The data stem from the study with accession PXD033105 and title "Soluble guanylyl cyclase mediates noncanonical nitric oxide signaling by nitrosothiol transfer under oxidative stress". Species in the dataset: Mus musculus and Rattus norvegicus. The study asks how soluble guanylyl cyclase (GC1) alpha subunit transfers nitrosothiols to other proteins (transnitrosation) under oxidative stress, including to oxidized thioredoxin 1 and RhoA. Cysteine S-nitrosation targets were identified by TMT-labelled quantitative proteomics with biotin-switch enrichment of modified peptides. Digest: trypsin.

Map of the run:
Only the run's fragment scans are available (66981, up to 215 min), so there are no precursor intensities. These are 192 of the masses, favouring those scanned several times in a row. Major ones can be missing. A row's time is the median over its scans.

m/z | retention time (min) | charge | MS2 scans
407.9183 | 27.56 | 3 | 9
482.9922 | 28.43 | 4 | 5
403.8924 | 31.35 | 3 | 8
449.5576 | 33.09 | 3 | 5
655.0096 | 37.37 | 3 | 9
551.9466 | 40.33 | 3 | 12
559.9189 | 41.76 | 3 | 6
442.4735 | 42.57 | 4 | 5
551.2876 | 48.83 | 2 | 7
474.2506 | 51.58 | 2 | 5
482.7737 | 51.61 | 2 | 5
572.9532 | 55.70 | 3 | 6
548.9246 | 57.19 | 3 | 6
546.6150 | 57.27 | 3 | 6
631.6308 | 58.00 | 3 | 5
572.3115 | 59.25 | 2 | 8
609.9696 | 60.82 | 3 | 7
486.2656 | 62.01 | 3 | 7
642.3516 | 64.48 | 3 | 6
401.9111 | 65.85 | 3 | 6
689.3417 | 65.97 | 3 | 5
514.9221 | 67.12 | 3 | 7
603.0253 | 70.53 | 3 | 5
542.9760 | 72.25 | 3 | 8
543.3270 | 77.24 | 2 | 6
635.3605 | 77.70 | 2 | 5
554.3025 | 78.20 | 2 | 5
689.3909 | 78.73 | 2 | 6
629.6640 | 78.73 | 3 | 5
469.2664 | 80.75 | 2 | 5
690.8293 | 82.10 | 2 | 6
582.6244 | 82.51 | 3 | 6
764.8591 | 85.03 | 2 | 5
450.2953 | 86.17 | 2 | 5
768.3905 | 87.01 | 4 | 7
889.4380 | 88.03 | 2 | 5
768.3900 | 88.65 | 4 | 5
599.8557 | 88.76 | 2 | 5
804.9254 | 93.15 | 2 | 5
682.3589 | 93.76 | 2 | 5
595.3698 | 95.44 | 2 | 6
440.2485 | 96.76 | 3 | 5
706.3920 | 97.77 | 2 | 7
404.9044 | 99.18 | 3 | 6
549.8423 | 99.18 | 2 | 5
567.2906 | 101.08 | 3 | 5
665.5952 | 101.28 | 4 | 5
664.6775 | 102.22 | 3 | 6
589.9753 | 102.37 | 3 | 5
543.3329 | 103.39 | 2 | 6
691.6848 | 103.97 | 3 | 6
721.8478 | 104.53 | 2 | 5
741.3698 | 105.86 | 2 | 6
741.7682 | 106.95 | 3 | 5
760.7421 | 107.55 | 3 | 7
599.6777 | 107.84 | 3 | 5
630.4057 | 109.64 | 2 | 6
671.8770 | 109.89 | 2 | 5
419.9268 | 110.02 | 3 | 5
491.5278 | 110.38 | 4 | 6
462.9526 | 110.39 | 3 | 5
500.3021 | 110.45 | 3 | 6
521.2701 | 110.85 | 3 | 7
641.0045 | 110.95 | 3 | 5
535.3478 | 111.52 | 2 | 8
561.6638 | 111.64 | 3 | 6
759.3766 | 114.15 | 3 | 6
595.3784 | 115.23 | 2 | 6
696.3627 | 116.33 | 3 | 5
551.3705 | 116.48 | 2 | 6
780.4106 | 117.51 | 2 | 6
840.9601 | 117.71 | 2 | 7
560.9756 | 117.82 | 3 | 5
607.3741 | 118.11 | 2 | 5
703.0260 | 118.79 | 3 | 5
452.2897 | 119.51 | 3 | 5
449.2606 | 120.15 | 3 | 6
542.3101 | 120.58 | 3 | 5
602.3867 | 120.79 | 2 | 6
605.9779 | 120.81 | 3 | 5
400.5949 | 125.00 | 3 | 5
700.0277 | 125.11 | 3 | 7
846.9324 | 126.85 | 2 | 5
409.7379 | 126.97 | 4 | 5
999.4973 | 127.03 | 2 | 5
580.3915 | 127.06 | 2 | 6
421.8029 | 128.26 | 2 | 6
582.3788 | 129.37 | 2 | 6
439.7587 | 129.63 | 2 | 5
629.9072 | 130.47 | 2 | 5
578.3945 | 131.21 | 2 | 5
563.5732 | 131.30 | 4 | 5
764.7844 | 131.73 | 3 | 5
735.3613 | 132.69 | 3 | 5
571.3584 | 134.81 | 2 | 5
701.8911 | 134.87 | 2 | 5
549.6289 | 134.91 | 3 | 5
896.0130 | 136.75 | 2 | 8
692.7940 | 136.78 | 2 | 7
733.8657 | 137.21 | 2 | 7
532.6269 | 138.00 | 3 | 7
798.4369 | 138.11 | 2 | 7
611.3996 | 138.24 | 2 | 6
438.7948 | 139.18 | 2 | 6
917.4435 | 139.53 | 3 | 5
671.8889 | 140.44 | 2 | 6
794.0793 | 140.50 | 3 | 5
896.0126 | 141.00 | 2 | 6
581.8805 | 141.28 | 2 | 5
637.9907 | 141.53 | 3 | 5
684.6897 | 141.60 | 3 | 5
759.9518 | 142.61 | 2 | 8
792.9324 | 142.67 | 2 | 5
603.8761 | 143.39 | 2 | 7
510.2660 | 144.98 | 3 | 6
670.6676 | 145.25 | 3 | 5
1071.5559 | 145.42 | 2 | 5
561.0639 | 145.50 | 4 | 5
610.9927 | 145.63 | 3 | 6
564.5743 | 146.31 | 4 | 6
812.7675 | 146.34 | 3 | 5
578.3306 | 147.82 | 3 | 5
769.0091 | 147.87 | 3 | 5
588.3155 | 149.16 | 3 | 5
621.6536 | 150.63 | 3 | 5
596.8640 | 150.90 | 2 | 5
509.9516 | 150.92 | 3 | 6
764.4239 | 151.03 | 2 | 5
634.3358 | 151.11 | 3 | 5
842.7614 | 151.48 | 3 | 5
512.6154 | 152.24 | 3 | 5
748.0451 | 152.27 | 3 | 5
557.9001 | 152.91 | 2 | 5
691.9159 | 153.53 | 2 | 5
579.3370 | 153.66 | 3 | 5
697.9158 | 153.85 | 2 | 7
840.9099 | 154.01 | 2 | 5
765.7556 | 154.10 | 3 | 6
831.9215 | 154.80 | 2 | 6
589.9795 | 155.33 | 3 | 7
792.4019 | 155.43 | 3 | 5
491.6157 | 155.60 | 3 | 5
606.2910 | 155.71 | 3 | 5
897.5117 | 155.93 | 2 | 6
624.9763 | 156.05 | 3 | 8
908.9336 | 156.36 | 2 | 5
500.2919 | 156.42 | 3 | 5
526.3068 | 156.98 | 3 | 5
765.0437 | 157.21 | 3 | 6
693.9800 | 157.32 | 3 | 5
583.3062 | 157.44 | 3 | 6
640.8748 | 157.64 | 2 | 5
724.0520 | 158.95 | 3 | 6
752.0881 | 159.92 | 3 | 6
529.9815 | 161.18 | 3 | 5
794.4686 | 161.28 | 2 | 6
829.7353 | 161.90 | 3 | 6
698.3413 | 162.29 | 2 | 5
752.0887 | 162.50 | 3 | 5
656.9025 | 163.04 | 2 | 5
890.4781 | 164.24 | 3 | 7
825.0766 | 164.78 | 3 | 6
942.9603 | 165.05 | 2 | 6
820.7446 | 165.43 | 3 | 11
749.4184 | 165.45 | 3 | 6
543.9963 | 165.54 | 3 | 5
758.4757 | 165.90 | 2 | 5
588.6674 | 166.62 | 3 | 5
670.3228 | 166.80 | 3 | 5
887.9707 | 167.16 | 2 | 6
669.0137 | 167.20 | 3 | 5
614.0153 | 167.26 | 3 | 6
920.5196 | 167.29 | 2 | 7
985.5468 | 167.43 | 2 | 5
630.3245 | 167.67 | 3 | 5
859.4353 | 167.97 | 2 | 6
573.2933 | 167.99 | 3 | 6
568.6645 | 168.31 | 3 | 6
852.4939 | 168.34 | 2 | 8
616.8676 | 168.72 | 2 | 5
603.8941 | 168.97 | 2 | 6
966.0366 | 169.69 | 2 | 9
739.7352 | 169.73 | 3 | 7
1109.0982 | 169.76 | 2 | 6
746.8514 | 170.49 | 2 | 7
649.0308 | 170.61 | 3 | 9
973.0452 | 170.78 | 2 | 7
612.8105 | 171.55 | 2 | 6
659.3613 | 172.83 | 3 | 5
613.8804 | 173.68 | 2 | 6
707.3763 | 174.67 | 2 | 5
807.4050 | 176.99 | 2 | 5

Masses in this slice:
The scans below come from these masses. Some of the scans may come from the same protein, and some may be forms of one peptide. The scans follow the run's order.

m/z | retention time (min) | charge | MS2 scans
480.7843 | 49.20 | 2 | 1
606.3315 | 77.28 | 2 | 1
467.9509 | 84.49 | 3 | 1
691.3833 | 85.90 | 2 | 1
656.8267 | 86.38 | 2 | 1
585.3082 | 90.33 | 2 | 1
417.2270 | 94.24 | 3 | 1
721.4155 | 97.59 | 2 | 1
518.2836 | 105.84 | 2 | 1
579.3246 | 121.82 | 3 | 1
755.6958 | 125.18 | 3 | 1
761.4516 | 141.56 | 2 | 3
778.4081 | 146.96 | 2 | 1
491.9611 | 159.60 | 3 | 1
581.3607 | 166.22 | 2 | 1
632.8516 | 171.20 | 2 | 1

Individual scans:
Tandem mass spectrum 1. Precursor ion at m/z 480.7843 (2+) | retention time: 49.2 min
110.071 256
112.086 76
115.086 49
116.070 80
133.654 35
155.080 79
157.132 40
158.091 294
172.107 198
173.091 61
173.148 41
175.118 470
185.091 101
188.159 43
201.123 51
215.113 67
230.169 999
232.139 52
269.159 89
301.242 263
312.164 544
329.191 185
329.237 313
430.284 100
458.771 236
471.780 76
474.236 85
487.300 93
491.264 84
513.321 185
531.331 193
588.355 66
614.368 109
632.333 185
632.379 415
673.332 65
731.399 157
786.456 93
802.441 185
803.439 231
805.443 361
Best candidate: [+229.1629]-VTTTPGR 99%
Source protein: High mobility group protein HMG-I/HMG-Y (Hmga1, Q8K585, Rattus norvegicus)
Ion assignments: 112.086 imm. R-NH3, 155.080 int(PG), 158.091 y1-NH3, 175.118 y1, 215.113 y2-NH3, 230.169 intact tag, 232.139 y2, 301.242 a1, 312.164 y3-NH3, 329.191 y3, 329.237 b1, 430.284 b2, 471.780 prec-H2O²⁺, 513.321 b3-H2O, 531.331 b3, 614.368 b4-H2O, 632.333 y6, 632.379 b4, 786.456 b6

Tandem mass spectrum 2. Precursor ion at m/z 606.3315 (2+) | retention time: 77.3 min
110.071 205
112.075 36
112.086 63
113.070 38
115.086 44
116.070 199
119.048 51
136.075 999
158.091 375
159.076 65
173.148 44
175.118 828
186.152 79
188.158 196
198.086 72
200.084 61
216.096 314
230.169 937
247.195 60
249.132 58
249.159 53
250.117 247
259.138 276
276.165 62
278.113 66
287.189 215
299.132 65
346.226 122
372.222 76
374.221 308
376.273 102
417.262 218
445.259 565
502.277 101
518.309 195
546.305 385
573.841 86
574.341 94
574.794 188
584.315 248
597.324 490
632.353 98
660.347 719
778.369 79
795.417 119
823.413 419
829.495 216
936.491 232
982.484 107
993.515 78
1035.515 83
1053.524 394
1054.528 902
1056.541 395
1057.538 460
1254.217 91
Best candidate: [+229.1629]-GSATNYITR 99%
Source protein: Pescadillo homolog (Pes1, Q3B8N8, Rattus norvegicus)
Ion assignments: 112.086 imm. R-NH3, 136.075 imm. Y, 158.091 y1-NH3, 159.076 int(SA), 175.118 y1, 198.086 int(TN-H2O), 216.096 int(TN), 230.169 intact tag, 250.117 int(NY-CO), 259.138 y2-NH3, 276.165 y2, 278.113 int(NY), 287.189 b1, 346.226 a2, 372.222 y3-NH3, 374.221 b2, 417.262 a3, 445.259 b3, 518.309 a4, 546.305 b4, 597.324 prec-H2O²⁺, 632.353 a5, 660.347 b5, 795.417 a6, 823.413 b6, 936.491 b7

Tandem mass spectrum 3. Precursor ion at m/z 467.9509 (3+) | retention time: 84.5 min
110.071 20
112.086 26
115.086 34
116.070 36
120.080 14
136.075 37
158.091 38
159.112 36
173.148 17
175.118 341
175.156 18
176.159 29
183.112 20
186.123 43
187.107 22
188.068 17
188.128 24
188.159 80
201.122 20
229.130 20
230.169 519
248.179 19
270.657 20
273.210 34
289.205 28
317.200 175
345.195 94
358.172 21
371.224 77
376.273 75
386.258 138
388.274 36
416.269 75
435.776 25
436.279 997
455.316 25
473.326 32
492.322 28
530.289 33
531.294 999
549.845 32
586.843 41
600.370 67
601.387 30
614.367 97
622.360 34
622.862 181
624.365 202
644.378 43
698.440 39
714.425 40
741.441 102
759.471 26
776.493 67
Best candidate: [+229.1629]-SVDIPK[+229.1629]ER 99%
Source protein: Isoamyl acetate-hydrolyzing esterase 1 homolog (Iah1, Q711G3, Rattus norvegicus)
Ion assignments: 112.086 imm. R-NH3, 158.091 y1-NH3, 175.118 y1, 230.169 intact tag, 289.205 a1, 317.200 b1, 371.224 y4-NH3²⁺, 388.274 a2, 416.269 b2, 436.279 y5²⁺, 455.316 int(PK[+229.1629]), 531.294 b3, 549.845 b6²⁺, 614.367 b7²⁺, 644.378 b4

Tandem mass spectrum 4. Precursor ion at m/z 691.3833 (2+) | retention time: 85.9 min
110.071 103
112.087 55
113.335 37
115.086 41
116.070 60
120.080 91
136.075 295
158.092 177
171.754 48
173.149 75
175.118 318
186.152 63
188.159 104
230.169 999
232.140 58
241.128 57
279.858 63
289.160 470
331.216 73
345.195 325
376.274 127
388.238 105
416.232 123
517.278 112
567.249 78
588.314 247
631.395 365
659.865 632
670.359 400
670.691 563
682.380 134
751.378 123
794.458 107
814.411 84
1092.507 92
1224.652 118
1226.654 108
Best candidate: [+229.1629]-DATAYPSAK[+229.1629] 90%
Source protein: Transcription factor E2-alpha (Tcf3, P21677, Rattus norvegicus)
Ion assignments: 136.075 imm. Y, 230.169 intact tag, 345.195 b1, 376.274 y1, 388.238 a2, 416.232 b2, 517.278 b3, 588.314 b4, 631.395 y4, 682.380 prec-H2O²⁺, 751.378 b5, 794.458 y5

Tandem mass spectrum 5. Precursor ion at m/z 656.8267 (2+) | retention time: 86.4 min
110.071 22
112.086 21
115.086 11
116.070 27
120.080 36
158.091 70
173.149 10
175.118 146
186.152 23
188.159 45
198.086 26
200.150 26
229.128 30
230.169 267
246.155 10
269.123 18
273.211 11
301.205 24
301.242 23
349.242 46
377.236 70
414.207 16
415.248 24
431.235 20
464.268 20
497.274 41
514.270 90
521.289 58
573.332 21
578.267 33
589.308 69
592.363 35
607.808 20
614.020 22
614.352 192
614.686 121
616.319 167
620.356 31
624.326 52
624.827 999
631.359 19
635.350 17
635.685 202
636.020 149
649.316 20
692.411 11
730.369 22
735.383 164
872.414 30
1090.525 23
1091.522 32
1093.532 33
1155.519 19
Best candidate: [+229.1629]-FSGVDM[+15.9949]NAAR 99%
Source protein: Probable E3 ubiquitin-protein ligase HERC4 (Herc4, Q5PQN1, Rattus norvegicus)
Ion assignments: 112.086 imm. R-NH3, 120.080 imm. F, 158.091 y1-NH3, 175.118 y1, 229.128 y2-NH3, 230.169 intact tag, 246.155 y2, 349.242 a1, 377.236 b1, 414.207 y4-NH3, 431.235 y4, 464.268 b2, 514.270 y5-CH4SO, 521.289 b3, 578.267 y5, 592.363 a4, 620.356 b4, 624.827 prec-CH4SO²⁺, 735.383 b5, 872.414 y9-CH4SO

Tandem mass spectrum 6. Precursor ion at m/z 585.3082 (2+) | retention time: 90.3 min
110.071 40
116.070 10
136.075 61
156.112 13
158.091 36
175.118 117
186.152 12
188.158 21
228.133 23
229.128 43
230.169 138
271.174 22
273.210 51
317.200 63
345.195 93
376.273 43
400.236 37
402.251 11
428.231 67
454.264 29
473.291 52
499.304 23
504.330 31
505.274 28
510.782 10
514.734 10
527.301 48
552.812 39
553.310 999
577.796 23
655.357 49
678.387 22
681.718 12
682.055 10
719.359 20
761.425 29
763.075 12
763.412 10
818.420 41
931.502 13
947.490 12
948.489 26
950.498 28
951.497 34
Best candidate: [+229.1629]-DM[+15.9949]VQYLR 95%
Source protein: Isoamyl acetate-hydrolyzing esterase 1 homolog (Iah1, Q711G3, Rattus norvegicus)
Ion assignments: 136.075 imm. Y, 158.091 y1-NH3, 175.118 y1, 230.169 intact tag, 271.174 y2-NH3, 317.200 a1, 345.195 b1, 428.231 b2-CH4SO, 527.301 b3-CH4SO, 553.310 prec-CH4SO²⁺, 655.357 b4-CH4SO, 678.387 y5, 719.359 b4, 761.425 y6-CH4SO, 818.420 b5-CH4SO

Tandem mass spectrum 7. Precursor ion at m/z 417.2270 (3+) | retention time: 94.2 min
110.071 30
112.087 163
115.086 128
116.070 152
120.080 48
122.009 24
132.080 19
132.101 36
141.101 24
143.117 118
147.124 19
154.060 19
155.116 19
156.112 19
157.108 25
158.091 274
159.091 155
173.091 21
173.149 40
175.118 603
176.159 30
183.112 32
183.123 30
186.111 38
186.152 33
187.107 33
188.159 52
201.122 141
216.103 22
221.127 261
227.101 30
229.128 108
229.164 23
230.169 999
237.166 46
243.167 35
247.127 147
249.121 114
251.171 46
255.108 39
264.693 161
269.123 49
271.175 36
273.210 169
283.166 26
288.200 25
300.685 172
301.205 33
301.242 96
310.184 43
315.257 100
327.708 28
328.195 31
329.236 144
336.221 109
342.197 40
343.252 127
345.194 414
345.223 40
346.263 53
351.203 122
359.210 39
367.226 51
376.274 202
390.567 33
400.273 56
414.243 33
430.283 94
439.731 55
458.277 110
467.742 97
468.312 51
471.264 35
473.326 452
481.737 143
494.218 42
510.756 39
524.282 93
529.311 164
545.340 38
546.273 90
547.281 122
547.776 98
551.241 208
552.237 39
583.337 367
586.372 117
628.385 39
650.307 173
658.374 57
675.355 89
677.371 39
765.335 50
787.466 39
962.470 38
Best candidate: [+229.1629]-VRDVGC[+45.9877]GLR 99%
Source protein: Probable E3 ubiquitin-protein ligase HERC4 (Herc4, Q5PQN1, Rattus norvegicus)
Ion assignments: 112.087 imm. R-NH3, 157.108 y1-H2O, 158.091 y1-NH3, 175.118 y1, 230.169 intact tag, 271.175 y2-NH3, 288.200 y2, 300.685 b3²⁺, 301.242 a1, 328.195 y3-NH3, 329.236 b1, 345.223 y3, 468.312 b2-NH3, 481.737 b7²⁺, 494.218 y4, 551.241 y5, 583.337 b3-NH3, 650.307 y6, 765.335 y7, 962.470 b7

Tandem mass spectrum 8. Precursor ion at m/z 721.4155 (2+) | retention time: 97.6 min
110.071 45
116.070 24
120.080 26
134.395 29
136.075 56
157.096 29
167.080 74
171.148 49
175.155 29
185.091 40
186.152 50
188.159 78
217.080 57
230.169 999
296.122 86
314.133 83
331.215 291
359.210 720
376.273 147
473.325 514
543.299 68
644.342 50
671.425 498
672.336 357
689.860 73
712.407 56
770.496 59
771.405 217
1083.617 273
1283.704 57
Best candidate: [+229.1629]-EPSEVPTPK[+229.1629] 99%
Source protein: High mobility group protein HMG-I/HMG-Y (Hmga1, Q8K585, Rattus norvegicus)
Ion assignments: 157.096 int(PS-CO), 167.080 int(PS-H2O), 185.091 int(PS), 217.080 int(SE), 230.169 intact tag, 296.122 int(PSE-H2O), 314.133 int(PSE), 331.215 a1, 359.210 b1, 376.273 y1, 473.325 y2, 543.299 b3, 644.342 a4, 671.425 y4, 672.336 b4, 712.407 prec-H2O²⁺, 770.496 y5, 771.405 b5, 1083.617 y8

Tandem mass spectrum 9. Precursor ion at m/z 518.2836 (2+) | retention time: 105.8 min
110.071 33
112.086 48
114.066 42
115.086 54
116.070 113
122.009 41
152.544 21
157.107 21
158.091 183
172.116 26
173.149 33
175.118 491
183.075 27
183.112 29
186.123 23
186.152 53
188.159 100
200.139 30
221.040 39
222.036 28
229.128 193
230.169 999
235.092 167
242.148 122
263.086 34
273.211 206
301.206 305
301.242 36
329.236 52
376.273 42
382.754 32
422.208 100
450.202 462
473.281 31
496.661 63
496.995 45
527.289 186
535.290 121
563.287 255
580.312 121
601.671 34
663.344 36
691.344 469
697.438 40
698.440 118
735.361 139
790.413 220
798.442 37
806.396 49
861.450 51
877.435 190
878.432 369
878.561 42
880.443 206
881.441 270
Best candidate: [+229.1629]-AC[+45.9877]LQVAR 95%
Source protein: Isoamyl acetate-hydrolyzing esterase 1 homolog (Iah1, Q711G3, Rattus norvegicus)
Ion assignments: 112.086 imm. R-NH3, 157.107 y1-H2O, 158.091 y1-NH3, 175.118 y1, 229.128 y2-NH3, 230.169 intact tag, 235.092 int(C[+45.9877]L-CO), 242.148 int(LQ), 263.086 int(C[+45.9877]L), 273.211 a1, 301.206 b1, 422.208 a2, 450.202 b2, 473.281 y4, 535.290 a3, 563.287 b3, 691.344 b4, 735.361 y6, 790.413 b5, 861.450 b6

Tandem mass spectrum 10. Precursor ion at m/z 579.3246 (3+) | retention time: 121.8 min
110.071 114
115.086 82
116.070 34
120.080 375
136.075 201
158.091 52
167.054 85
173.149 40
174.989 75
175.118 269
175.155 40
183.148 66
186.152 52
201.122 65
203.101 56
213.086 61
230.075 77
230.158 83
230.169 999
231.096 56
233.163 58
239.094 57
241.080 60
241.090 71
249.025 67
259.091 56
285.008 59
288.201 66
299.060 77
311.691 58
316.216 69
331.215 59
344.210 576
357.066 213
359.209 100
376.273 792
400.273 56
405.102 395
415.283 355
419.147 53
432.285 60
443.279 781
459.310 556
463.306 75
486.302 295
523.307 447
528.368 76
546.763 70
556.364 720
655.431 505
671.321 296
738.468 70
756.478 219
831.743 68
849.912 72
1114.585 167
Best candidate: [+229.1629]-NVLVTEDNVM[+15.9949]K[+229.1629] 99%
Source protein: Fibroblast growth factor receptor 1 (Fgfr1, Q04589, Rattus norvegicus) (or a close relative)
Ion assignments: 201.122 int(VT), 203.101 int(TE-CO), 213.086 int(TE-H2O), 230.075 int(DN), 230.169 intact tag, 231.096 int(TE), 311.691 y3²⁺, 316.216 a1, 344.210 b1, 376.273 y1, 415.283 a2, 443.279 b2, 459.310 y2-CH4SO, 523.307 y2, 528.368 a3, 556.364 b3, 655.431 b4, 738.468 b5-H2O, 756.478 b5, 1114.585 b8

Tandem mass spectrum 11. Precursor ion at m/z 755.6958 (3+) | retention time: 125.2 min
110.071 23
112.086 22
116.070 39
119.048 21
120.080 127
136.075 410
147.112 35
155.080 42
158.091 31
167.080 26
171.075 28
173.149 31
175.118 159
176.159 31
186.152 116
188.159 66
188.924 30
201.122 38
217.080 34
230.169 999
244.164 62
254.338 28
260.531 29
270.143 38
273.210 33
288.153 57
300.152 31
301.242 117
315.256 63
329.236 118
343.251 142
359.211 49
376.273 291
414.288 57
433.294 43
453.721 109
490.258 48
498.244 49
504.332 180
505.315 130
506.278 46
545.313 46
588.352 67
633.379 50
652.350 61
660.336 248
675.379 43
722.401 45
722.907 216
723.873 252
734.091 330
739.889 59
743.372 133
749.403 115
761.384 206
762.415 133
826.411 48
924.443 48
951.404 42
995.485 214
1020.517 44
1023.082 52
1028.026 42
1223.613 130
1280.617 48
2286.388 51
Best candidate: [+229.1629]-VSEDTYALDSESSM[+15.9949]EK[+229.1629] 99%
Source protein: Pescadillo homolog (Pes1, Q3B8N8, Rattus norvegicus)
Ion assignments: 136.075 imm. Y, 230.169 intact tag, 300.152 int(ALD), 301.242 a1, 329.236 b1, 376.273 y1, 505.315 y2, 545.313 b3, 588.352 y3-CH4SO, 652.350 y3, 660.336 b4, 675.379 y4-CH4SO, 743.372 b5-H2O, 761.384 b5, 762.415 y5-CH4SO, 826.411 y5, 924.443 b6, 995.485 b7

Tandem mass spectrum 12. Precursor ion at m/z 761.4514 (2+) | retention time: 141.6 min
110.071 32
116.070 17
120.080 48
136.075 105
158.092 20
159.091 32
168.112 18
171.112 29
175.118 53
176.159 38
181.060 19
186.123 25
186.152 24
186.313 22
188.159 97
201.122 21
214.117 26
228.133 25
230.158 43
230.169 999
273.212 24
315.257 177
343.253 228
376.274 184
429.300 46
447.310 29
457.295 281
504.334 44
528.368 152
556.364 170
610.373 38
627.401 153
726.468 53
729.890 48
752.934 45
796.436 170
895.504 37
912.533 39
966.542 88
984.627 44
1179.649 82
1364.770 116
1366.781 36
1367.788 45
Best candidate: [+229.1629]-LNVAVGEYAK[+229.1629] 99%
Source protein: Isoamyl acetate-hydrolyzing esterase 1 homolog (Iah1, Q711G3, Rattus norvegicus)
Ion assignments: 136.075 imm. Y, 171.112 int(VA), 186.123 int(NV-CO), 214.117 int(NV), 228.133 int(AVG), 230.169 intact tag, 315.257 a1, 343.253 b1, 376.274 y1, 429.300 a2, 447.310 y2, 457.295 b2, 528.368 a3, 556.364 b3, 610.373 y3, 627.401 b4, 726.468 b5, 752.934 prec-NH3²⁺, 796.436 y5, 895.504 y6, 912.533 b7, 966.542 y7, 1179.649 y9

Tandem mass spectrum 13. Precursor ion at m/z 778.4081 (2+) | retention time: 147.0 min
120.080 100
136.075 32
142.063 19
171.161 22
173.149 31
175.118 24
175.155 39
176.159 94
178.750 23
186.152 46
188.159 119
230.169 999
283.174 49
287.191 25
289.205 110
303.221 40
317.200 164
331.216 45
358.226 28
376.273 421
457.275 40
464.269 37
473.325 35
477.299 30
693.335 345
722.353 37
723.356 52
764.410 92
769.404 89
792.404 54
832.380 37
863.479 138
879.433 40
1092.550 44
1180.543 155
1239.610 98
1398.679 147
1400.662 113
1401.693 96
Best candidate: [+229.1629]-SFGGDVSWDK[+229.1629] 99%
Source protein: Pescadillo homolog (Pes1, Q3B8N8, Rattus norvegicus)
Ion assignments: 120.080 imm. F, 230.169 intact tag, 289.205 a1, 317.200 b1, 376.273 y1, 464.269 b2, 693.335 b5, 764.410 y4, 769.404 prec-H2O²⁺, 792.404 b6, 863.479 y5, 879.433 b7, 1092.550 y8, 1180.543 b9, 1239.610 y9

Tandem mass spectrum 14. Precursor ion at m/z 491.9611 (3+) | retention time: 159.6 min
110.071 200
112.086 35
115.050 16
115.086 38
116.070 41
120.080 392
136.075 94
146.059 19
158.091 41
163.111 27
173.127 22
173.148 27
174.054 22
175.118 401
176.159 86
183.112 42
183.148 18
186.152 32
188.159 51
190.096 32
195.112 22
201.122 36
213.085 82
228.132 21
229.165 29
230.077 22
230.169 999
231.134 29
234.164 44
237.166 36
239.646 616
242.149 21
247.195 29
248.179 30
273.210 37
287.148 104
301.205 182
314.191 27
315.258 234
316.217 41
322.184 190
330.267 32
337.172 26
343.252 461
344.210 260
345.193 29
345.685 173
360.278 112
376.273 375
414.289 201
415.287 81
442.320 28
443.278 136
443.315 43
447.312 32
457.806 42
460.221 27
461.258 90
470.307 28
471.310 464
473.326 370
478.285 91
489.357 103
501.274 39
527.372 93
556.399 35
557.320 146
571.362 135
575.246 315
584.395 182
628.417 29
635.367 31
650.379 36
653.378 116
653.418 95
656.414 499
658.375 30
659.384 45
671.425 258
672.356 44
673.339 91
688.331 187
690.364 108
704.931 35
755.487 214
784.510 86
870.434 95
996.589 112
Best candidate: [+229.1629]-LQLSLPDFRR 99%
Source protein: Pescadillo homolog (Pes1, Q3B8N8, Rattus norvegicus)
Ion assignments: 112.086 imm. R-NH3, 120.080 imm. F, 158.091 y1-NH3, 175.118 y1, 230.169 intact tag, 231.134 y3-NH3²⁺, 239.646 y3²⁺, 314.191 y2-NH3, 315.258 a1, 337.172 y5-NH3²⁺, 343.252 b1, 345.685 y5²⁺, 443.315 a2, 461.258 y3-NH3, 471.310 b2, 478.285 y3, 556.399 a3, 584.395 b3, 650.379 b9²⁺, 653.418 b4-H2O, 671.425 b4, 672.356 y5-H2O, 673.339 y5-NH3, 690.364 y5, 784.510 b5, 996.589 b7

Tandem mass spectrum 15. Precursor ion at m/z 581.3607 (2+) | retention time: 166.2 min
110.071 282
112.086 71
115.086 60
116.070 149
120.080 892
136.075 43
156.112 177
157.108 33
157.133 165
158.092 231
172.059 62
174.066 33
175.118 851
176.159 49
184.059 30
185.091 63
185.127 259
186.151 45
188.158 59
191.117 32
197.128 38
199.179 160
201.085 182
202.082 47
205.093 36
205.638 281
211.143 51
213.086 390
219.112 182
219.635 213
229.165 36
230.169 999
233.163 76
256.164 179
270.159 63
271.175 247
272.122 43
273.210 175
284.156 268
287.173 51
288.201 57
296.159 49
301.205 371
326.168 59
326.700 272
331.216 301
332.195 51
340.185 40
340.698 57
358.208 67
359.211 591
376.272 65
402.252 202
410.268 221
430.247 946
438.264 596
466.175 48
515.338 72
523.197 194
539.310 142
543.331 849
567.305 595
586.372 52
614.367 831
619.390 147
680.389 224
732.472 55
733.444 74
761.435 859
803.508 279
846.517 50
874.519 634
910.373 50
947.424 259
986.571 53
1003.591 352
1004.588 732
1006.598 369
Best candidate: [+229.1629]-EALAFIIR 99%
Source protein: Pescadillo homolog (Pes1, Q3B8N8, Rattus norvegicus)
Ion assignments: 112.086 imm. R-NH3, 120.080 imm. F, 157.108 y1-H2O, 157.133 int(AL-CO), 158.092 y1-NH3, 175.118 y1, 185.127 int(AL), 191.117 int(AF-CO), 219.112 int(AF), 230.169 intact tag, 256.164 int(ALA), 271.175 y2-NH3, 288.201 y2, 331.216 a1, 332.195 int(LAF), 359.211 b1, 402.252 a2, 430.247 b2, 515.338 a3, 543.331 b3, 586.372 a4, 614.367 b4, 619.390 y5, 732.472 y6, 733.444 a5, 761.435 b5, 803.508 y7, 874.519 b6

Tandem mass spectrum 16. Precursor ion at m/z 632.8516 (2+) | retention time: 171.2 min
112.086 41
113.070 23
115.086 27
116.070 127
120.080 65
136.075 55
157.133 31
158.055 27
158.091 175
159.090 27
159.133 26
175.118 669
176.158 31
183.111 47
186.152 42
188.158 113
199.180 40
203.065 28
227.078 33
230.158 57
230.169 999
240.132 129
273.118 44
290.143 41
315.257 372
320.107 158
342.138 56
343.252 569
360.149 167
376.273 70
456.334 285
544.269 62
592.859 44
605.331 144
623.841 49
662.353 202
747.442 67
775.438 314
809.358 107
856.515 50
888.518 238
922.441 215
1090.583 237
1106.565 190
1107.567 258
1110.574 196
Best candidate: [+229.1629]-LLC[+45.9877]GLLSDR 99%
Source protein: Macrophage migration inhibitory factor (Mif, P30904, Rattus norvegicus)
Ion assignments: 112.086 imm. R-NH3, 158.091 y1-NH3, 175.118 y1, 203.065 int(SD), 230.169 intact tag, 273.118 y2-NH3, 290.143 y2, 315.257 a1, 320.107 int(LC[+45.9877]G), 343.252 b1, 360.149 y3-NH3, 456.334 b2, 605.331 b3, 623.841 prec-H2O²⁺, 662.353 b4, 747.442 a5, 775.438 b5, 809.358 y7, 888.518 b6, 922.441 y8, 1090.583 b8

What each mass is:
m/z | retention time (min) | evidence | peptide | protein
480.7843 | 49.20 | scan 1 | [+229.1629]-VTTTPGR | Hmga1
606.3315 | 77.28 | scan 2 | [+229.1629]-GSATNYITR | Pes1
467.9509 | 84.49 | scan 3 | [+229.1629]-SVDIPK[+229.1629]ER | Iah1
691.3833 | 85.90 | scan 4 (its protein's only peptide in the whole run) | [+229.1629]-DATAYPSAK[+229.1629] | Tcf3 (rests on one peptide)
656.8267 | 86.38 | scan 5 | [+229.1629]-FSGVDM[+15.9949]NAAR | Herc4
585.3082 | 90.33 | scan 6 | [+229.1629]-DM[+15.9949]VQYLR | Iah1
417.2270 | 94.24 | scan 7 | [+229.1629]-VRDVGC[+45.9877]GLR | Herc4
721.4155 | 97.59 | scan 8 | [+229.1629]-EPSEVPTPK[+229.1629] | Hmga1
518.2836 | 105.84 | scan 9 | [+229.1629]-AC[+45.9877]LQVAR | Iah1
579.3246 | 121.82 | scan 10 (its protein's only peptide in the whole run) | [+229.1629]-NVLVTEDNVM[+15.9949]K[+229.1629] | Fgfr1 (or a close relative) (rests on one peptide)
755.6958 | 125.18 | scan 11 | [+229.1629]-VSEDTYALDSESSM[+15.9949]EK[+229.1629] | Pes1
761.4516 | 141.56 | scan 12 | [+229.1629]-LNVAVGEYAK[+229.1629] | Iah1
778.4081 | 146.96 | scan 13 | [+229.1629]-SFGGDVSWDK[+229.1629] | Pes1
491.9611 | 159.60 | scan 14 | [+229.1629]-LQLSLPDFRR | Pes1
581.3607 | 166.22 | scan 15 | [+229.1629]-EALAFIIR | Pes1
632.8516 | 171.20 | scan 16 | [+229.1629]-LLC[+45.9877]GLLSDR | Mif

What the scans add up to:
- Scans 1 and 8: 2 peptides of High mobility group protein HMG-I/HMG-Y (Hmga1, Q8K585, Rattus norvegicus). These scans cover residues 47-55 and 75-81 of its 107 residues.
- Scans 2, 11, 13, 14 and 15: 5 peptides of Pescadillo homolog (Pes1, Q3B8N8, Rattus norvegicus). These scans cover residues 12-20, 27-36, 260-275 and 340-357 of its 586 residues.
- Scans 3, 6, 9 and 12: 4 peptides of Isoamyl acetate-hydrolyzing esterase 1 homolog (Iah1, Q711G3, Rattus norvegicus). These scans cover residues 113-127 and 155-171 of its 249 residues.
- Scans 5 and 7: 2 peptides of Probable E3 ubiquitin-protein ligase HERC4 (Herc4, Q5PQN1, Rattus norvegicus). These scans cover residues 36-44 and 455-464 of its 1057 residues.